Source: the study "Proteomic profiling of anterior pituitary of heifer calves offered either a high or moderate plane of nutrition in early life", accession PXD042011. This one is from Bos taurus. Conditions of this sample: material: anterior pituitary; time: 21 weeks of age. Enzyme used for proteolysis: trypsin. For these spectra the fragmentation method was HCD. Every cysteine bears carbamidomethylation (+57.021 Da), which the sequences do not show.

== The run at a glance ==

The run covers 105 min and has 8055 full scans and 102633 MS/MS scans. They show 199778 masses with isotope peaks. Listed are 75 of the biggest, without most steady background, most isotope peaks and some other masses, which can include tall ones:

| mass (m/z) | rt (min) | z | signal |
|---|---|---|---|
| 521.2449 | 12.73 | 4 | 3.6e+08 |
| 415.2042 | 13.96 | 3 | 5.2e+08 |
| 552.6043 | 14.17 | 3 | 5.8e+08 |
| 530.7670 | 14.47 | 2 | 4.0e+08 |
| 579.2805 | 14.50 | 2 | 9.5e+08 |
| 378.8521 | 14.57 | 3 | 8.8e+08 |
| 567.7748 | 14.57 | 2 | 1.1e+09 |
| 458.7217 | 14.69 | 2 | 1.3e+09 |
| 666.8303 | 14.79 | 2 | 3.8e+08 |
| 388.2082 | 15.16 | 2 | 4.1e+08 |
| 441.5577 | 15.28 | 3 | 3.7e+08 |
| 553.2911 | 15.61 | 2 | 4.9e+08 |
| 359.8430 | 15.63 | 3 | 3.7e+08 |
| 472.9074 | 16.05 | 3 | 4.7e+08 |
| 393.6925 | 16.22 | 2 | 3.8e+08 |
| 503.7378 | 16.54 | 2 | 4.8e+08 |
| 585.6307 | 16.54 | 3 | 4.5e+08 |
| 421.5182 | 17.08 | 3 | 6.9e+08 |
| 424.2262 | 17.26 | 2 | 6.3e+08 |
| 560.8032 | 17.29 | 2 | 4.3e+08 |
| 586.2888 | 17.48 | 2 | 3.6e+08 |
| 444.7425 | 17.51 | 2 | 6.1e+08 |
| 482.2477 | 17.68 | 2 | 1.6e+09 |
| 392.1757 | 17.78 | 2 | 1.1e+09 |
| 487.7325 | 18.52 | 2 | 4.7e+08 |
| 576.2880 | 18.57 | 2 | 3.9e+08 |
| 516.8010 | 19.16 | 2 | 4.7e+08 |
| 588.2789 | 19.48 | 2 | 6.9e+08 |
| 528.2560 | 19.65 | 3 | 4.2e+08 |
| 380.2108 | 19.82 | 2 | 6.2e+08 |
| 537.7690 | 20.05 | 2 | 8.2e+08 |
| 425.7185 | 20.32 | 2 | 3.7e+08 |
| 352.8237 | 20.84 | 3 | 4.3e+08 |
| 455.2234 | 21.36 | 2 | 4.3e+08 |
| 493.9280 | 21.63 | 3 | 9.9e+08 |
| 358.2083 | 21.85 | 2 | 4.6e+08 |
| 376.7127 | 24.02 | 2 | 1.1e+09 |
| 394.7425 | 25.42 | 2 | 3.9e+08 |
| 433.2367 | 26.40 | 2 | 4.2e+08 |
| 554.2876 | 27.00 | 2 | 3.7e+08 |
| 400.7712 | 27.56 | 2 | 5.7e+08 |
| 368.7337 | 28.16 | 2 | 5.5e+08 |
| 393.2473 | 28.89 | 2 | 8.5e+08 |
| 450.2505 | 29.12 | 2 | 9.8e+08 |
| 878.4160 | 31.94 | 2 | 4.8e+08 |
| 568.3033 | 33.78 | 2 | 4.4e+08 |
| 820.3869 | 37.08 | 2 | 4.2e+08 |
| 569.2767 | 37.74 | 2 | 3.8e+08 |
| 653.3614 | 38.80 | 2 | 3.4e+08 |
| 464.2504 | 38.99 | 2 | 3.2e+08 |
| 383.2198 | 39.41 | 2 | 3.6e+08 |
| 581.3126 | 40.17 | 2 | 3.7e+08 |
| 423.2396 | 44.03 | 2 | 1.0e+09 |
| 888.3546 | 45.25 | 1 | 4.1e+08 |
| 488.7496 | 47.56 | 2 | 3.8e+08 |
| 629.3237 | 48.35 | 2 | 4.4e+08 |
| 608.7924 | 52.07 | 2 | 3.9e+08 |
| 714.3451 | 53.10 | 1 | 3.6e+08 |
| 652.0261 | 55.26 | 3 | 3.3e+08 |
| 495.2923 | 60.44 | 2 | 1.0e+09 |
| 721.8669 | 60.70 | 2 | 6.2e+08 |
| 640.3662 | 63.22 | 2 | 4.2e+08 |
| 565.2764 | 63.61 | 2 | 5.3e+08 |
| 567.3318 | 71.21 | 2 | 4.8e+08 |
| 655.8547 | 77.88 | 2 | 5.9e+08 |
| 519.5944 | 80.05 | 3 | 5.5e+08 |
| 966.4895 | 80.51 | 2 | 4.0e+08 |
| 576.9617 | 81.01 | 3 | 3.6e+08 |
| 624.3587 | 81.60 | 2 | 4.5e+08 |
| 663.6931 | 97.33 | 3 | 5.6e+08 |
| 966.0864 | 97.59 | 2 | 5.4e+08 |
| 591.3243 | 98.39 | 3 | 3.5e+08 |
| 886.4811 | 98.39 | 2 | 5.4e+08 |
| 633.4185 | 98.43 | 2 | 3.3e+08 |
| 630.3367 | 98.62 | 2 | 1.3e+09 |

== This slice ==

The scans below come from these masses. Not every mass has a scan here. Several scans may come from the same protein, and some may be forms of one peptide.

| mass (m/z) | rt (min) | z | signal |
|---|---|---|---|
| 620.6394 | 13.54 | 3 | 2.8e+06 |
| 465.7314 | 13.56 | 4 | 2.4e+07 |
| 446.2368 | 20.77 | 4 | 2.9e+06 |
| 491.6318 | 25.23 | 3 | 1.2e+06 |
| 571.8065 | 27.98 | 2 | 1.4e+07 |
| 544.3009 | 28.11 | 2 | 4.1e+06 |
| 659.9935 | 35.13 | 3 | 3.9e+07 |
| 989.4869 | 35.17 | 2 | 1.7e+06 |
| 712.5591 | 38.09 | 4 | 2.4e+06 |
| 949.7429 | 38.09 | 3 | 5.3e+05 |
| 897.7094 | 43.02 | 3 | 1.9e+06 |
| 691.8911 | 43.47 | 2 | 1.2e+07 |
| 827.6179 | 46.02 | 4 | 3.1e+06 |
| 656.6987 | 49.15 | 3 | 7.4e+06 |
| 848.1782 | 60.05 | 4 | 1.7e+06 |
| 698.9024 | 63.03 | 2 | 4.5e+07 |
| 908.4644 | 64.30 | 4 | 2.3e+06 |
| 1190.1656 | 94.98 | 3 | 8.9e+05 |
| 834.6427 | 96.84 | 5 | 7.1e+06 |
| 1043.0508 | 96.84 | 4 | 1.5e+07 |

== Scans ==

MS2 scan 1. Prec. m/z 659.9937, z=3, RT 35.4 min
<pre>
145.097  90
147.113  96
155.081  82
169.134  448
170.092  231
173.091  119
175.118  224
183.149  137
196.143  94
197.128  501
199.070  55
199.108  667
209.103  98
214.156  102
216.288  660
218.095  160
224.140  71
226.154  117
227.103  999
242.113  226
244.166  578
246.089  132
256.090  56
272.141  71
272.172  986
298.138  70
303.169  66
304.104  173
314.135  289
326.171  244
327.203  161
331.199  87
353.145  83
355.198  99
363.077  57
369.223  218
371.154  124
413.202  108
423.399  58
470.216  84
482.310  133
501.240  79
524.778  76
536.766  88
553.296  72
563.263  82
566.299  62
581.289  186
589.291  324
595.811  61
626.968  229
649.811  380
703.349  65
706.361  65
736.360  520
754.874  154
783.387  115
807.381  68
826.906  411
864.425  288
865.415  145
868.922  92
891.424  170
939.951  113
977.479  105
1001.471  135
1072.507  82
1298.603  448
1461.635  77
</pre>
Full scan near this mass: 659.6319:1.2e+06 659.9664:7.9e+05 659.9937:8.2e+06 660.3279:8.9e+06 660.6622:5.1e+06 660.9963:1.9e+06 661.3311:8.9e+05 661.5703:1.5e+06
Proposed peptide: VPESGPLPEAHQFGGGSSPK [secure]
Source protein: Neurosecretory protein VGF (VGF, P86435)
Peak assignments: 147.11 (y1) | 155.08 (internal GP) | 169.13 (a2) | 197.13 (b2) | 199.11 (internal PE-CO) | 209.10 (internal AH) | 226.15 (y2-H2O) | 227.10 (internal PE) | 242.11 (internal SGP) | 244.17 (y2) | 298.14 (internal PEA) | 314.14 (internal PES) | 326.17 (b3) | 331.20 (y3) | 355.20 (internal SGPL) | 371.15 (internal PESG) | 413.20 (b4) | 470.22 (b5) | 501.24 (y10++) | 536.77 (y11++) | 581.29 (internal PESGPL) | 589.29 (y7) | 626.97 (y19+++) | 649.81 (y13++) | 706.36 (y14++) | 736.36 (y8) | 754.87 (y15++) | 783.39 (y16++) | 826.91 (y17++) | 864.43 (y9) | 891.42 (y18++) | 939.95 (y19++) | 977.48 (b10) | 1001.47 (y10) | 1072.51 (y11) | 1298.60 (y13)

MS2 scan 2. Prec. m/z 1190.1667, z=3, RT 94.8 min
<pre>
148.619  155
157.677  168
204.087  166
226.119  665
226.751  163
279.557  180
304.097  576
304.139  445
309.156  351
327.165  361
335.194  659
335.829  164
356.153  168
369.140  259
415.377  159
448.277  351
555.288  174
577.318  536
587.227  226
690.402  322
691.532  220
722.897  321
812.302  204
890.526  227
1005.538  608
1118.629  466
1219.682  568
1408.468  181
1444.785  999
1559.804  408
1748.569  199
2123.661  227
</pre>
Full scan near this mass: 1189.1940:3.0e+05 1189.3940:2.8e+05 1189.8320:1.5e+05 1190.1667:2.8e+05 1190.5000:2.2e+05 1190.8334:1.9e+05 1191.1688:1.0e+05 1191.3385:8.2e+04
Proposed peptide: EAEGAEEGGAEDEDDDEEMDPQTIDSLIELSTK with an M+1 precursor [probable]
Source protein: Neurosecretory protein VGF (VGF, P86435)
Peak assignments: 226.12 (internal PQ) | 309.16 (internal PQT-H2O) | 327.17 (internal PQT) | 335.19 (y3) | 369.14 (b4-H2O) | 448.28 (y4) | 577.32 (y5) | 587.23 (b6) | 690.40 (y6) | 722.90 (y13++) | 812.30 (b9-H2O) | 890.53 (y8) | 1005.54 (y9) | 1118.63 (y10) | 1219.68 (y11) | 1444.79 (y13) | 1559.80 (y14) | 1748.57 (b17) | 2123.66 (b20)

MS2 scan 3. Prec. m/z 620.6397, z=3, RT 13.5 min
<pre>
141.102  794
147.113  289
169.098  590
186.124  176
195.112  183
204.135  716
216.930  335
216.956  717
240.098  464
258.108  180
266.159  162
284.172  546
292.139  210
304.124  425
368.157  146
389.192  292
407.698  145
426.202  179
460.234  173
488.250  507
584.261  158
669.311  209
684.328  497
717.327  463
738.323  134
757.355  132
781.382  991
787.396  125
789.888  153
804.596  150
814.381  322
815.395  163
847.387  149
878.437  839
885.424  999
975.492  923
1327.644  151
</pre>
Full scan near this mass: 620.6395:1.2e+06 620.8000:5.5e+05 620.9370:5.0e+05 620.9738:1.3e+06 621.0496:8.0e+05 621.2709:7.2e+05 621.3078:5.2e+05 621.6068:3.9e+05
Proposed peptide: APPGHPEAQPPPPSSEHK [secure]
Source protein: Neurosecretory protein VGF (VGF, P86435)
Peak assignments: 141.10 (a2) | 147.11 (y1) | 169.10 (b2) | 195.11 (internal PP) | 266.16 (y2-H2O) | 284.17 (y2) | 292.14 (internal PGH) | 389.19 (internal PPGH) | 460.23 (b5) | 488.25 (y9++) | 684.33 (y6) | 757.36 (b8) | 781.38 (y7) | 878.44 (y8) | 885.42 (b9) | 975.49 (y9)

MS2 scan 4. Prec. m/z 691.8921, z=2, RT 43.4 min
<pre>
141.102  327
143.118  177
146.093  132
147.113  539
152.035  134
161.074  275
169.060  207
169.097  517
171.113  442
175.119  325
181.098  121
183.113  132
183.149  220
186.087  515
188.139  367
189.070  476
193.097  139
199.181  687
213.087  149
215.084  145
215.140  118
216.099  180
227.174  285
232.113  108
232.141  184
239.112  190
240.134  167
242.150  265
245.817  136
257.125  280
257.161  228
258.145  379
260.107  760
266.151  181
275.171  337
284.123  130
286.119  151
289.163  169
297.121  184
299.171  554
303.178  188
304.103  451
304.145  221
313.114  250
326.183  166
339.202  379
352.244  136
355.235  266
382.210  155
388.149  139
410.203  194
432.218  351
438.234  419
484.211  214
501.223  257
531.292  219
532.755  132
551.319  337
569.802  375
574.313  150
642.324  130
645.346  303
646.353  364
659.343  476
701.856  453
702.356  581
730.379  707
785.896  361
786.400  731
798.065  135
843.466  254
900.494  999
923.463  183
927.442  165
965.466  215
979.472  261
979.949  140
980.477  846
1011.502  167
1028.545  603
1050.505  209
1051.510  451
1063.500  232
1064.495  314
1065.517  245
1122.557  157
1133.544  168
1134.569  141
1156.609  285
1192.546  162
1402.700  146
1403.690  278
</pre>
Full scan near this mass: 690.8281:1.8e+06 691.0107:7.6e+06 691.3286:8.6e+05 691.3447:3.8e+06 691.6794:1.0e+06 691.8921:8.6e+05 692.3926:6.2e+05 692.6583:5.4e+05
Proposed peptide: LLQQGLAQVEAGR [secure]
Source protein: Neurosecretory protein VGF (VGF, P86435)
Peak assignments: 175.12 (y1) | 199.18 (a2) | 227.17 (b2) | 232.14 (y2) | 242.15 (internal GLA) | 299.17 (internal QGL) | 303.18 (y3) | 355.24 (b3) | 432.22 (y4) | 531.29 (y5) | 569.80 (y11-H2O++) | 642.32 (y6-NH3) | 659.34 (y6) | 730.38 (y7) | 843.47 (y8) | 900.49 (y9) | 1011.50 (y10-NH3) | 1028.55 (y10) | 1156.61 (y11)
Apparently also in the isolation window: GMAAAGNYAWVNR (2+, m/z 690.83): 189.07 (b2) | 260.11 (b3) | 289.16 (y2) | 574.31 (y4) | 645.35 (y5) | 979.47 (y8)

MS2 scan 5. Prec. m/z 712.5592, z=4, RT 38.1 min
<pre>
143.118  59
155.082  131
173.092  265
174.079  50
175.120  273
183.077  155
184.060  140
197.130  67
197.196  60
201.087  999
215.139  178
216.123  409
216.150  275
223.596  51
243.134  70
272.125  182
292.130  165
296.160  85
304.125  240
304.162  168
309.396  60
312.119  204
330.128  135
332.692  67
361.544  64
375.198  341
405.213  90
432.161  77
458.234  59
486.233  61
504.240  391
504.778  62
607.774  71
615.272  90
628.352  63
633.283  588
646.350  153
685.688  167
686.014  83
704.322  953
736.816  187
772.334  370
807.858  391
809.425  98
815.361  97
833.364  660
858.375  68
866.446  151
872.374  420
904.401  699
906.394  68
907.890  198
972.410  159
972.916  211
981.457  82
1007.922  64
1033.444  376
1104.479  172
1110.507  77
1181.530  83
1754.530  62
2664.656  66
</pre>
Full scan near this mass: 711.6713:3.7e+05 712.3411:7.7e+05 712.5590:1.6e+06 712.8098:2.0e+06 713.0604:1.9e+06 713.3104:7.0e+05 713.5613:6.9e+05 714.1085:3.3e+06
Proposed peptide: RGGEERVGEEDEEAAEAEAEAEEAER [secure]
Source protein: Neurosecretory protein VGF (VGF, P86435)
Peak assignments: 173.09 (internal EA-CO) | 175.12 (y1) | 183.08 (internal EA-H2O) | 201.09 (internal EA) | 272.13 (internal EAA) | 304.16 (y2) | 312.12 (internal EEA-H2O) | 330.13 (internal EEA) | 375.20 (y3) | 486.23 (y4-H2O) | 504.24 (y4) | 607.77 (b11++) | 615.27 (y5-H2O) | 633.28 (y5) | 704.32 (y6) | 736.82 (b13++) | 772.33 (b14++) | 807.86 (b15++) | 833.36 (y7) | 872.37 (b16++) | 904.40 (y8) | 907.89 (b17++) | 972.41 (b18++) | 972.92 (b18++ M+1) | 1033.44 (y9) | 1104.48 (y10)

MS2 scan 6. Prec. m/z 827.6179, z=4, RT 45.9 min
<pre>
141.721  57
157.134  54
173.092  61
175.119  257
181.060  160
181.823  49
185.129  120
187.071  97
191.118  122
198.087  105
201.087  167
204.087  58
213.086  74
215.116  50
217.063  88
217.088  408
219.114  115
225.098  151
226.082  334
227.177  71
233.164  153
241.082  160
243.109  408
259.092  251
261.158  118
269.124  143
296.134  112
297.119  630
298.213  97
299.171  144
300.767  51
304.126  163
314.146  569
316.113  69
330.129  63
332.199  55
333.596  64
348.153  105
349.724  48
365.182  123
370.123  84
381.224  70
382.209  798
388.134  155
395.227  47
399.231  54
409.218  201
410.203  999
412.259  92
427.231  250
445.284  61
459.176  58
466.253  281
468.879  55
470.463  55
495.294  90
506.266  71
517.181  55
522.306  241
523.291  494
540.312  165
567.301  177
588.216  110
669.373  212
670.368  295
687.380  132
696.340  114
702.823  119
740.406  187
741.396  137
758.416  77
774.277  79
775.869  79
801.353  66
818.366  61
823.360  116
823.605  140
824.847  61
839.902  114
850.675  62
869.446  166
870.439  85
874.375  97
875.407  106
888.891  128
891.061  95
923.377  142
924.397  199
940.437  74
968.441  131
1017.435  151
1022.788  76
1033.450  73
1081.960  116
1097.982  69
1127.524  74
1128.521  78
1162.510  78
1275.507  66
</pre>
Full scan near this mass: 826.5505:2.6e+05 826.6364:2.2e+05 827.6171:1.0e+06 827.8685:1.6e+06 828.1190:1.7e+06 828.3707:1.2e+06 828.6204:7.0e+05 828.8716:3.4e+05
Proposed peptide: QNALLFAEEEEGEAGAEDKRS(ph)QEETPGHR [favoured]
Source protein: a variant or close relative of Neurosecretory protein VGF (VGF, P86435), if the peptide is right
Peak assignments: 157.13 (internal AL-CO) | 173.09 (internal AE-CO) | 175.12 (y1) | 185.13 (internal AL) | 187.07 (internal EG) | 191.12 (internal FA-CO) | 201.09 (internal AE) | 215.12 (a2) | 219.11 (internal FA) | 225.10 (b2-H2O) | 226.08 (b2-NH3) | 227.18 (internal LL) | 233.16 (internal LF-CO) | 241.08 (internal EE-H2O) | 243.11 (b2) | 259.09 (internal EE) | 261.16 (internal LF) | 296.13 (b3-H2O) | 297.12 (b3-NH3) | 298.21 (internal ALL) | 299.17 (internal NAL) | 314.15 (b3) | 316.11 (internal EEG) | 330.13 (internal AEE) | 332.20 (internal LFA) | 348.15 (internal FAE) | 370.12 (internal EEE-H2O) | 388.13 (internal EEE) | 399.23 (a4) | 409.22 (b4-H2O) | 410.20 (b4-NH3) | 427.23 (b4) | 466.25 (y4) | 468.88 (y11+++) | 517.18 (internal EEEE) | 522.31 (b5-H2O) | 523.29 (b5-NH3) | 540.31 (b5) | 567.30 (y5) | 669.37 (b6-H2O) | 670.37 (b6-NH3) | 687.38 (b6) | 696.34 (y6) | 702.82 (y11++) | 740.41 (b7-H2O) | 741.40 (b7-NH3) | 758.42 (b7) | 775.87 (y13-H3PO4++) | 823.36 (precursor-NH3++++) | 823.61 (precursor-NH3++++ M+1) | 824.85 (y13++) | 839.90 (y15-H3PO4++) | 850.68 (y22+++) | 869.45 (b8-H2O) | 870.44 (b8-NH3) | 874.38 (y23+++) | 875.41 (y16-H3PO4++) | 888.89 (y15++) | 923.38 (y24+++) | 924.40 (y16++) | 968.44 (y18-H3PO4++) | 1017.44 (y18++) | 1081.96 (y19++) | 1127.52 (b10-H2O) | 1128.52 (b10-NH3) | 1275.51 (y22++)

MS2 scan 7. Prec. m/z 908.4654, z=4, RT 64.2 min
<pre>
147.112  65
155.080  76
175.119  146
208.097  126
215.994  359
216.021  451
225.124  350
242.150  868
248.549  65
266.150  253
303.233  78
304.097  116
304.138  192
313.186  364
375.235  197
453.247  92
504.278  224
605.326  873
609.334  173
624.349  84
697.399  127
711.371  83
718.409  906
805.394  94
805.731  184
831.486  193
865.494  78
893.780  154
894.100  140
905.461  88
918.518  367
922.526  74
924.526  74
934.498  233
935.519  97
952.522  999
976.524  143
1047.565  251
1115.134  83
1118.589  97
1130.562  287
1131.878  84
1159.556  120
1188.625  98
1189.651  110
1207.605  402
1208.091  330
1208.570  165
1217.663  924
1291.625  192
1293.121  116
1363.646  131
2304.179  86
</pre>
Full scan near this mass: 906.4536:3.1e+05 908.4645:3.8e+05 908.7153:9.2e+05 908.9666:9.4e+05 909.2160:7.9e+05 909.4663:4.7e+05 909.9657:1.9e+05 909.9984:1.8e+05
Proposed peptide: LQALDRPASPPAPGGSQQRPEEETAESLLTETVR [secure]
Source protein: Neurosecretory protein VGF (VGF, P86435)
Peak assignments: 155.08 (internal PG) | 175.12 (y1) | 225.12 (b2-NH3) | 242.15 (b2) | 266.15 (internal PPA) | 313.19 (b3) | 375.24 (y3) | 504.28 (y4) | 605.33 (y5) | 609.33 (b12++) | 697.40 (b6) | 718.41 (y6) | 805.39 (y22+++) | 805.73 (y22+++ M+1) | 831.49 (y7) | 865.49 (b8) | 893.78 (y25+++) | 918.52 (y8) | 924.53 (a9) | 934.50 (b9-H2O) | 952.52 (b9) | 1047.57 (y9) | 1118.59 (y10) | 1130.56 (y20++) | 1207.61 (y22++) | 1217.66 (b12) | 1291.63 (y24++)

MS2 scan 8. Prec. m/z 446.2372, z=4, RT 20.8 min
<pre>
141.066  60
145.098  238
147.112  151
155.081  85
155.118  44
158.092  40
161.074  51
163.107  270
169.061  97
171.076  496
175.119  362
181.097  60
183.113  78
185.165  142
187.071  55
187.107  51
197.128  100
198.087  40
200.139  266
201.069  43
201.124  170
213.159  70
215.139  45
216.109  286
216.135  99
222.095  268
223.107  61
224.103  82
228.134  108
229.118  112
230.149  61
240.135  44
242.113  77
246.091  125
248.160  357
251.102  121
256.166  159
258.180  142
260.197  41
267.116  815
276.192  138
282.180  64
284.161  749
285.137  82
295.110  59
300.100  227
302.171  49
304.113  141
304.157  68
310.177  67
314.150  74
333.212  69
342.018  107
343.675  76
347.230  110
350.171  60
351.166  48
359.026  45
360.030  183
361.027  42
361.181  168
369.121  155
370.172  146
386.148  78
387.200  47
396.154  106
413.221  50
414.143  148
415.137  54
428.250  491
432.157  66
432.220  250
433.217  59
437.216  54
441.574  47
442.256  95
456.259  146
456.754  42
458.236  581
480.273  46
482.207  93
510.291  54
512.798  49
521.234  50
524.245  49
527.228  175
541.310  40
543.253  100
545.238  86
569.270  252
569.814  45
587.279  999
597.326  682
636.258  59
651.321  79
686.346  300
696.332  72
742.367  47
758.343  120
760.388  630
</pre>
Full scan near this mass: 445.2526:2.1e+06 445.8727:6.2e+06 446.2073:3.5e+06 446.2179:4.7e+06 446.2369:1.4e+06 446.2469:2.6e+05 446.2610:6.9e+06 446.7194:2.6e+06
Proposed peptide: ARRPETSLLGGTE(-h2o)AGER [outside chance] / ARRPETSLLGGT(-h2o)EAGER [outside chance]
Source protein: Neurosecretory protein VGF (VGF, P86435), if the peptide is right
Peak assignments (best match): 158.09 (y1-NH3) | 175.12 (y1) | 181.10 (y3++) | 304.16 (y2) | 351.17 (y7++) | 361.18 (y3) | 432.22 (y4) | 456.26 (b8++) | 512.80 (b9++) | 541.31 (b10++) | 543.25 (y5) | 569.81 (b11++) | 651.32 (y13++) | 758.34 (y8)

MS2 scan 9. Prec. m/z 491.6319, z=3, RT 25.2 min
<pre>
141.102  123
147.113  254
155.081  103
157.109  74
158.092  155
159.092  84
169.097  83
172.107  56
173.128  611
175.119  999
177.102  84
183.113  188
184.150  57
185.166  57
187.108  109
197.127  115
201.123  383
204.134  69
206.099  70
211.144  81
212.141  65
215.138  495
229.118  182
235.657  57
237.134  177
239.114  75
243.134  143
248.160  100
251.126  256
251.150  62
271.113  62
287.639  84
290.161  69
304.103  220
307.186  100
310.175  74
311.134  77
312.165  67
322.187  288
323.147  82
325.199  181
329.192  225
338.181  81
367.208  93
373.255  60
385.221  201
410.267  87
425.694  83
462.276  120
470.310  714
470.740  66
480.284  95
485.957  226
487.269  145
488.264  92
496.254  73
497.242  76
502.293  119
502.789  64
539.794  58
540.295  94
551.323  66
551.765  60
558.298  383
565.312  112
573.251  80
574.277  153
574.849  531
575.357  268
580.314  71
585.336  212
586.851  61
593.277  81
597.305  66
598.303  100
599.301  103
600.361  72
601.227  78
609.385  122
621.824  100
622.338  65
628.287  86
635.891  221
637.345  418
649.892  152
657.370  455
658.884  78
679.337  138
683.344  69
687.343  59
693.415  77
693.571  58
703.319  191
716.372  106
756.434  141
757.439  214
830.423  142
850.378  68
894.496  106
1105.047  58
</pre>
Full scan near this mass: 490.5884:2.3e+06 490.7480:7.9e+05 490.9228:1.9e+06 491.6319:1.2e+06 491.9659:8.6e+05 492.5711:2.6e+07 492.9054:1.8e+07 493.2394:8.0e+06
Proposed peptide: APRPASGPLRPVVR [secure]
Source protein: Large ribosomal subunit protein eL13 (RPL13, Q56JZ1)
Peak assignments: 141.10 (a2) | 157.11 (y1-H2O) | 158.09 (y1-NH3) | 169.10 (b2) | 175.12 (y1) | 235.66 (y4++) | 307.19 (b3-H2O) | 325.20 (b3) | 373.26 (y3) | 410.27 (y7-NH3++) | 470.31 (y4) | 485.96 (precursor-NH3+++) | 502.29 (b10++) | 574.85 (y11++) | 580.31 (b6) | 600.36 (b12++) | 609.39 (y5-NH3) | 637.35 (b7) | 649.89 (b13++)

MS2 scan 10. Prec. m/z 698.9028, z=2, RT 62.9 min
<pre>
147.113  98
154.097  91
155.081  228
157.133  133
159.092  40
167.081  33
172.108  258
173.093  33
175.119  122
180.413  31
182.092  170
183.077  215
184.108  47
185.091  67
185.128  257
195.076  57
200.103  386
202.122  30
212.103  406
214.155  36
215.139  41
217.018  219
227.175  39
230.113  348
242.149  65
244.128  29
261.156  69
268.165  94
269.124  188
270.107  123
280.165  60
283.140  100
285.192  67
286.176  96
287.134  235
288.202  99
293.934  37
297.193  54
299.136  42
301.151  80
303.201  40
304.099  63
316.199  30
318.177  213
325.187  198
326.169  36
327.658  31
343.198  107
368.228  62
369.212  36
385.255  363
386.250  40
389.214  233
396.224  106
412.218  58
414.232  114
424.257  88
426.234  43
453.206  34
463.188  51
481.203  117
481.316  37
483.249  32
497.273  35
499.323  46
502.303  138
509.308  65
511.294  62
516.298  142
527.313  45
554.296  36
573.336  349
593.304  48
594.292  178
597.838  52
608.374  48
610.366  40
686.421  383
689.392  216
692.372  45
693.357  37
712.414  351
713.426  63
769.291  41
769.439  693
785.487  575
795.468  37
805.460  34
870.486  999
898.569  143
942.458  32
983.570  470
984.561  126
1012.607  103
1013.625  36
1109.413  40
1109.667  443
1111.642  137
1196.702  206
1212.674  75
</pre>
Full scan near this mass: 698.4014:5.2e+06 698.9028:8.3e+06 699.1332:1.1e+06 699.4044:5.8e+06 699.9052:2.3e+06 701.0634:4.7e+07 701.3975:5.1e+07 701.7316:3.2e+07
Proposed peptide: LATQLTGPVMPIR [secure]
Source protein: Large ribosomal subunit protein eL13 (RPL13, Q56JZ1)
Peak assignments: 157.13 (a2) | 175.12 (y1) | 185.13 (b2) | 268.17 (b3-H2O) | 283.14 (internal ATQ-H2O) | 286.18 (b3) | 288.20 (y2) | 301.15 (internal ATQ) | 325.19 (internal TQL-H2O) | 343.20 (internal TQL) | 368.23 (y3-NH3) | 369.21 (internal LTGP) | 385.26 (y3) | 396.22 (b4-H2O) | 414.23 (b4) | 499.32 (a5) | 509.31 (b5-H2O) | 516.30 (y4) | 527.31 (b5) | 597.84 (y11-H2O++) | 712.41 (y6) | 769.44 (y7) | 870.49 (y8) | 983.57 (y9) | 1212.67 (y11)
Apparently also in the isolation window: QASPNIVIALAGNK (2+, m/z 698.40): 147.11 (y1) | 200.10 (b2) | 261.16 (y2) | 287.13 (b3) | 318.18 (y3) | 389.21 (y4) | 573.34 (y6) | 686.42 (y7) | 785.49 (y8) | 898.57 (y9) | 1012.61 (y10) | 1109.67 (y11) | 1196.70 (y12)

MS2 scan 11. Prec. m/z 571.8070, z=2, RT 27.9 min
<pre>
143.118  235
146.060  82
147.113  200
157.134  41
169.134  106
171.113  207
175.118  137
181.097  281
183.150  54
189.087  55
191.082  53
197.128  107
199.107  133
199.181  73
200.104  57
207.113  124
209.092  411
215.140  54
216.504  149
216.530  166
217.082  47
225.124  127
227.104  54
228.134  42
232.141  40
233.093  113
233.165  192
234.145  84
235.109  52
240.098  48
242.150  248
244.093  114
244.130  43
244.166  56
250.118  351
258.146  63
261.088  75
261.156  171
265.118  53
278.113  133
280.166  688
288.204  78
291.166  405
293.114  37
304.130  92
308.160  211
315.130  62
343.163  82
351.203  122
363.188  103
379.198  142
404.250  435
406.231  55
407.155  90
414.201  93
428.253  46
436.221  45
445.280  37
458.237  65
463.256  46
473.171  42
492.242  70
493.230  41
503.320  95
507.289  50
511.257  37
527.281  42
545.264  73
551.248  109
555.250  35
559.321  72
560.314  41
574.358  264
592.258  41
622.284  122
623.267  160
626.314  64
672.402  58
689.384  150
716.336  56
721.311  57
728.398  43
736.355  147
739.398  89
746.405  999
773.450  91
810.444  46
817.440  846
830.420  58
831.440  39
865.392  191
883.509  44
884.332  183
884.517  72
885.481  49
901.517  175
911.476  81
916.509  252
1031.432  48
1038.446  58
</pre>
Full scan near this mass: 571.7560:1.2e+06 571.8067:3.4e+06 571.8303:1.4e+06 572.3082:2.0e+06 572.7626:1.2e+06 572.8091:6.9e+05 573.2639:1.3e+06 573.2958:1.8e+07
Proposed peptide: EPVAGDAVLGSK [secure]
Source protein: Neurosecretory protein VGF (VGF, P86435)
Peak assignments: 147.11 (y1) | 199.11 (a2) | 209.09 (b2-H2O) | 227.10 (b2) | 228.13 (internal VAG) | 234.15 (y2) | 244.09 (internal AGD) | 258.15 (internal LGS) | 291.17 (y3) | 308.16 (b3-H2O) | 315.13 (internal AGDA) | 343.16 (internal VAGD) | 379.20 (b4-H2O) | 404.25 (y4) | 436.22 (b5-H2O) | 503.32 (y5) | 507.29 (y11++) | 551.25 (b6-H2O) | 574.36 (y6) | 622.28 (b7-H2O) | 689.38 (y7) | 728.40 (y8-H2O) | 746.41 (y8) | 817.44 (y9) | 916.51 (y10)
Apparently also in the isolation window: LQQTLNALNK (2+, m/z 571.83): 242.15 (b2) | 261.16 (y2) | 445.28 (y4) | 559.32 (y5) | 672.40 (y6) | 773.45 (y7) | 901.52 (y8)

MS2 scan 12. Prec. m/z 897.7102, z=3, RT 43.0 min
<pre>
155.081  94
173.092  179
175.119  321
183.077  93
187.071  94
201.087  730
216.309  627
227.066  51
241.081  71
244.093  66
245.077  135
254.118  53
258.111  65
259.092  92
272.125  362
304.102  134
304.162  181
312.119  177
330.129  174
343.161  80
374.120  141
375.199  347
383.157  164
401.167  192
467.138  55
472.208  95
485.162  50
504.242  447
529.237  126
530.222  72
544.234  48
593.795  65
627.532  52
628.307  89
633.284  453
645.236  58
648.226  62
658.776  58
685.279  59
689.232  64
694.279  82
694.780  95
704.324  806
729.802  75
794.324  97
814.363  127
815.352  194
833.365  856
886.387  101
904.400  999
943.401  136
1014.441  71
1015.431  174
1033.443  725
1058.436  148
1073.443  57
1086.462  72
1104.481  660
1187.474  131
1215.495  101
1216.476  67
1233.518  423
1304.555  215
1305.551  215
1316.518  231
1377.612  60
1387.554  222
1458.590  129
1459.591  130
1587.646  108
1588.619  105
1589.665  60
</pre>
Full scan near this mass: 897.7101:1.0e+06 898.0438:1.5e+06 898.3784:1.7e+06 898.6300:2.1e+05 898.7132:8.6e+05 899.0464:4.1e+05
Compared with scan 5, the neutral mass is about 156.10 Da lighter. The peaks in common include scan 5's y3, y4, y5, y6, y7, y8, y9 and y10. Shifted by that mass, divided by the ion's charge: that scan's b13++ to 658.78 (b12++ here), b14++ to 694.28 (b13++ here), b15++ to 729.80 (b14++ here), b16++ to 794.32 (b15++ here).
Proposed peptide: GGEERVGEEDEEAAEAEAEAEEAER [secure]
Source protein: Neurosecretory protein VGF (VGF, P86435)
Peak assignments: 173.09 (internal EA-CO) | 175.12 (y1) | 183.08 (internal EA-H2O) | 187.07 (internal GE) | 201.09 (internal EA) | 227.07 (internal ED-H2O) | 241.08 (internal EE-H2O) | 244.09 (b3) | 245.08 (internal ED) | 259.09 (internal EE) | 272.13 (internal EAA) | 304.16 (y2) | 312.12 (internal EEA-H2O) | 330.13 (internal EEA) | 343.16 (b7++) | 374.12 (internal EED) | 375.20 (y3) | 401.17 (internal EEAA) | 472.21 (b9++) | 504.24 (y4) | 529.24 (b5) | 544.23 (y10-NH3++) | 628.31 (b6) | 633.28 (y5) | 658.78 (b12++) | 685.28 (b13-H2O++) | 694.28 (b13++) | 694.78 (b13++ M+1) | 704.32 (y6) | 729.80 (b14++) | 794.32 (b15++) | 814.36 (b8) | 815.35 (y7-H2O) | 833.37 (y7) | 886.39 (y8-H2O) | 904.40 (y8) | 943.40 (b9) | 1015.43 (y9-H2O) | 1033.44 (y9) | 1058.44 (b10) | 1073.44 (y20-NH3++) | 1086.46 (y10-H2O) | 1104.48 (y10) | 1187.47 (b11) | 1215.50 (y11-H2O) | 1216.48 (y11-NH3) | 1233.52 (y11) | 1304.56 (y12) | 1305.55 (y12 M+1) | 1316.52 (b12) | 1387.55 (b13) | 1458.59 (b14) | 1459.59 (b14 M+1) | 1587.65 (b15)

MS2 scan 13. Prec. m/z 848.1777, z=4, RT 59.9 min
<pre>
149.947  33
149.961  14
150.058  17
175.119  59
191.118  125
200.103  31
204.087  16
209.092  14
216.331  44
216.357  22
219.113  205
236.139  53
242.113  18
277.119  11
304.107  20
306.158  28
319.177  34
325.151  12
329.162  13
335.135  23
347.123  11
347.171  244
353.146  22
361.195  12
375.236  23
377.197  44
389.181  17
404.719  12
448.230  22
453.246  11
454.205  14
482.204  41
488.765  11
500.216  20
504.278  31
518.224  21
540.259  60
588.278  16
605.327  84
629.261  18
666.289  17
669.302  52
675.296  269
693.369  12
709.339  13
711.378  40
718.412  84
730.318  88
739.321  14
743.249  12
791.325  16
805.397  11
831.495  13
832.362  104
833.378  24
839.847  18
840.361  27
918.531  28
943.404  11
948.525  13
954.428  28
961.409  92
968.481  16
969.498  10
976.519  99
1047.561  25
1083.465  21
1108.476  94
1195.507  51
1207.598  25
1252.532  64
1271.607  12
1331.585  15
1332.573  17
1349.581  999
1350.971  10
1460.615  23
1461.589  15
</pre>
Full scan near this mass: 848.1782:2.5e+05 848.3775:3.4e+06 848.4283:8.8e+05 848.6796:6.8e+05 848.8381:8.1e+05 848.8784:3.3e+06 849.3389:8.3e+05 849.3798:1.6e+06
Relative to scan 7, this peptide measures about 241.15 Da lighter. The peaks in common include that scan's y4, y5, y6, y7, y8, y9, y22++ and y22+++. Shifted by that mass, divided by the ion's charge: scan 7's b9 to 711.38 (b7 here), b12 to 976.52 (b10 here), b12++ to 488.77 (b10++ here).
Proposed peptide: ALDRPASPPAPGGSQQRPEEETAESLLTETVR [probable]
Source protein: Neurosecretory protein VGF (VGF, P86435)
Peak assignments: 175.12 (y1) | 375.24 (y3) | 404.72 (b8++) | 453.25 (b9++) | 488.77 (b10++) | 504.28 (y4) | 605.33 (y5) | 693.37 (b7-H2O) | 711.38 (b7) | 718.41 (y6) | 805.40 (y22+++) | 831.50 (y7) | 918.53 (y8) | 948.53 (a10) | 976.52 (b10) | 1047.56 (y9) | 1207.60 (y22++) | 1271.61 (b25-NH3++)

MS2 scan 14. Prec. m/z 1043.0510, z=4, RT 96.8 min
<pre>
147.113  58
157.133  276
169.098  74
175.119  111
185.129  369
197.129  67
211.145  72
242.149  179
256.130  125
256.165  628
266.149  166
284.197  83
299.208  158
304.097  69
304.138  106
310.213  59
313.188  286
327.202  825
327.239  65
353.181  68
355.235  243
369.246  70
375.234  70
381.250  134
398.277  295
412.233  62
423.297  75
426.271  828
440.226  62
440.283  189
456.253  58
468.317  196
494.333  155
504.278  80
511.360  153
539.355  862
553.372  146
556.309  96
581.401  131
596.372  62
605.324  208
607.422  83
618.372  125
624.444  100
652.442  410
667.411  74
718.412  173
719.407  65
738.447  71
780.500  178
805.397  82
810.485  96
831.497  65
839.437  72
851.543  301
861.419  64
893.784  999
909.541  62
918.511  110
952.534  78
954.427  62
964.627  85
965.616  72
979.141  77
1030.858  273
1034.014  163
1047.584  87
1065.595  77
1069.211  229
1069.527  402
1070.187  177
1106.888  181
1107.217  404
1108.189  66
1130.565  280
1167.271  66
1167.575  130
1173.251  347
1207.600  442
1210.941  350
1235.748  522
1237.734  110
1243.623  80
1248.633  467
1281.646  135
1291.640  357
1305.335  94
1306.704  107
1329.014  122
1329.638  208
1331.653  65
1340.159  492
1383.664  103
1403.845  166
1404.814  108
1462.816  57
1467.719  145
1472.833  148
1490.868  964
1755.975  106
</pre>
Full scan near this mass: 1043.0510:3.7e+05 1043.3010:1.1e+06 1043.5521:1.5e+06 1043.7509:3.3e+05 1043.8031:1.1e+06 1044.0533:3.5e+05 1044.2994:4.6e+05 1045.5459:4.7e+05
Compared with scan 7, this peptide measures about 538.34 Da heavier. Shared peaks include scan 7's y7, y8, y9, y20++, y22++, y22+++, y24++ and y25+++. Moved by the same mass: that scan's b2 to 780.50 (b8 here), b3 to 851.54 (b9 here), b6 to 1235.75 (b12 here), b8 to 1403.85 (b14 here), b9 to 1490.87 (b15 here).
Proposed peptide: ALAAVLLQALDRPASPPAPGGSQQRPEEETAESLLTETVR [secure]
Source protein: Neurosecretory protein VGF (VGF, P86435)
Peak assignments: 157.13 (a2) | 169.10 (internal PA) | 175.12 (y1) | 185.13 (b2) | 242.15 (internal LQ) | 256.13 (internal PAS) | 256.17 (b3) | 266.15 (internal PPA) | 284.20 (internal AVL) | 299.21 (a4) | 313.19 (internal LQA) | 327.20 (b4) | 353.18 (internal PASP) | 355.24 (internal LLQ) | 375.23 (y3) | 398.28 (a5) | 412.23 (internal RPAS) | 426.27 (b5) | 440.23 (internal DRPA) | 456.25 (internal ALDR) | 504.28 (y4) | 511.36 (a6) | 539.36 (b6) | 605.32 (y5) | 618.37 (b12++) | 624.44 (a7) | 652.44 (b7) | 718.41 (y6) | 780.50 (b8) | 805.40 (y22+++) | 831.50 (y7) | 851.54 (b9) | 861.42 (y24+++) | 893.78 (y25+++) | 918.51 (y8) | 964.63 (b10) | 1030.86 (y29+++) | 1047.58 (y9) | 1069.21 (y30+++) | 1106.89 (y31+++) | 1107.22 (y31+++ M+1) | 1130.57 (y20++) | 1173.25 (y33+++) | 1207.60 (y22++) | 1210.94 (y34+++) | 1235.75 (b12) | 1248.63 (y35+++) | 1281.65 (y36+++) | 1291.64 (y24++) | 1305.34 (y37+++) | 1329.01 (y38+++) | 1331.65 (y12-NH3) | 1340.16 (y25++) | 1383.66 (y26++) | 1403.85 (b14) | 1467.72 (y28++) | 1472.83 (b15-H2O) | 1490.87 (b15)

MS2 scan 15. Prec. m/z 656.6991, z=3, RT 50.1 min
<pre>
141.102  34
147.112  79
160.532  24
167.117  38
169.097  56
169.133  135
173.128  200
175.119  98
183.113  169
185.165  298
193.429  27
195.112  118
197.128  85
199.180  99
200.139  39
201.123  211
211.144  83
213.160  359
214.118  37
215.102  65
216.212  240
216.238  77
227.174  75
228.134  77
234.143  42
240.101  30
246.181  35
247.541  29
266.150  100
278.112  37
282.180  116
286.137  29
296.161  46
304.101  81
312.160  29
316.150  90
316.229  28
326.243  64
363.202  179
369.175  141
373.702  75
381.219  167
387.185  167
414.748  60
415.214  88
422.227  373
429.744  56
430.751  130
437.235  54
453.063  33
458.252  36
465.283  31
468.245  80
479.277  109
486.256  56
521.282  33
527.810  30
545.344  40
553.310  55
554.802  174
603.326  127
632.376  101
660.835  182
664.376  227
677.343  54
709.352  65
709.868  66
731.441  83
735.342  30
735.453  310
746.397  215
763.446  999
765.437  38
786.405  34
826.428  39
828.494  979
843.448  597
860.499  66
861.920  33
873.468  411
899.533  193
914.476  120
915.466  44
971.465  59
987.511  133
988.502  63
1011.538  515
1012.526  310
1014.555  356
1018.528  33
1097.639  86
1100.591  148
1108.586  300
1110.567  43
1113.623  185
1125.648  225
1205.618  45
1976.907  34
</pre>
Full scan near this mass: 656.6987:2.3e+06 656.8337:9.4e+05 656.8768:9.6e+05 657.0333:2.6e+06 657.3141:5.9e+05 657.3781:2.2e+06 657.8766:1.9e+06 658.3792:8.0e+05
Proposed peptide: VPERAPLPPPAPPQFQAR [secure]
Source protein: Neurosecretory protein VGF (VGF, P86435)
Peak assignments: 169.13 (a2) | 175.12 (y1) | 197.13 (b2) | 266.15 (internal PPA) | 282.18 (internal APL) | 363.20 (internal PPPA) | 373.70 (y6++) | 422.23 (y7++) | 430.75 (b8++) | 479.28 (b9++) | 521.28 (y4) | 527.81 (b10++) | 553.31 (b5) | 554.80 (y10++) | 603.33 (y11++) | 664.38 (internal PERAPL) | 735.45 (a7) | 746.40 (y6) | 763.45 (b7) | 826.43 (y7-NH3) | 843.45 (y7) | 860.50 (b8) | 914.48 (y8) | 1011.54 (y9) | 1097.64 (a11) | 1108.59 (y10) | 1125.65 (b11)

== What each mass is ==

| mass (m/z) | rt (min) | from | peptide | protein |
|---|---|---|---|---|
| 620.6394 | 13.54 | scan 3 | APPGHPEAQPPPPSSEHK | VGF |
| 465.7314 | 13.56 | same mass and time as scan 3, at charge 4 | APPGHPEAQPPPPSSEHK | VGF |
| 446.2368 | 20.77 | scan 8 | ARRPETSLLGGTE(-h2o)AGER (only a guess) | VGF, if the peptide is right |
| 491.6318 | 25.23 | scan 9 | APRPASGPLRPVVR | RPL13 |
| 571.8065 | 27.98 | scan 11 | EPVAGDAVLGSK | VGF |
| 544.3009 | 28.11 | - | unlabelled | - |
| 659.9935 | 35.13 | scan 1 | VPESGPLPEAHQFGGGSSPK | VGF |
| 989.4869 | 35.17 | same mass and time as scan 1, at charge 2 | VPESGPLPEAHQFGGGSSPK | VGF |
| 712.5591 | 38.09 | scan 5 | RGGEERVGEEDEEAAEAEAEAEEAER | VGF |
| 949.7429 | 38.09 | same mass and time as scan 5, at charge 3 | RGGEERVGEEDEEAAEAEAEAEEAER | VGF |
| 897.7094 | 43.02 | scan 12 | GGEERVGEEDEEAAEAEAEAEEAER | VGF |
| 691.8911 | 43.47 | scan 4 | LLQQGLAQVEAGR | VGF |
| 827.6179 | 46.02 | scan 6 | QNALLFAEEEEGEAGAEDKRS(ph)QEETPGHR (uncertain) | a variant or close relative of VGF, if the peptide is right |
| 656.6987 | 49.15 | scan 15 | VPERAPLPPPAPPQFQAR | VGF |
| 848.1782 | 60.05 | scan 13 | ALDRPASPPAPGGSQQRPEEETAESLLTETVR | VGF |
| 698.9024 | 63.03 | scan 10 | LATQLTGPVMPIR | RPL13 |
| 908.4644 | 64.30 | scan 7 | LQALDRPASPPAPGGSQQRPEEETAESLLTETVR | VGF |
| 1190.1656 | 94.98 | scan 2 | EAEGAEEGGAEDEDDDEEMDPQTIDSLIELSTK with an M+1 precursor | VGF |
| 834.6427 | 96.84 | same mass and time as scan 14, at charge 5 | ALAAVLLQALDRPASPPAPGGSQQRPEEETAESLLTETVR | VGF |
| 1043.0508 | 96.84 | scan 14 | ALAAVLLQALDRPASPPAPGGSQQRPEEETAESLLTETVR | VGF |

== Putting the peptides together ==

- Scans 1, 2, 3, 4, 5, 7, 11, 12, 13, 14 and 15: 11 peptides of Neurosecretory protein VGF (VGF, P86435). These scans cover residues 24-53, 82-121, 218-255, 296-308, 373-398 and 432-464 of its 618 residues. Scans 6 and 8 may belong here too.
- Scans 9 and 10: 2 peptides of Large ribosomal subunit protein eL13 (RPL13, Q56JZ1). These scans cover residues 47-60 and 146-158 of its 211 residues.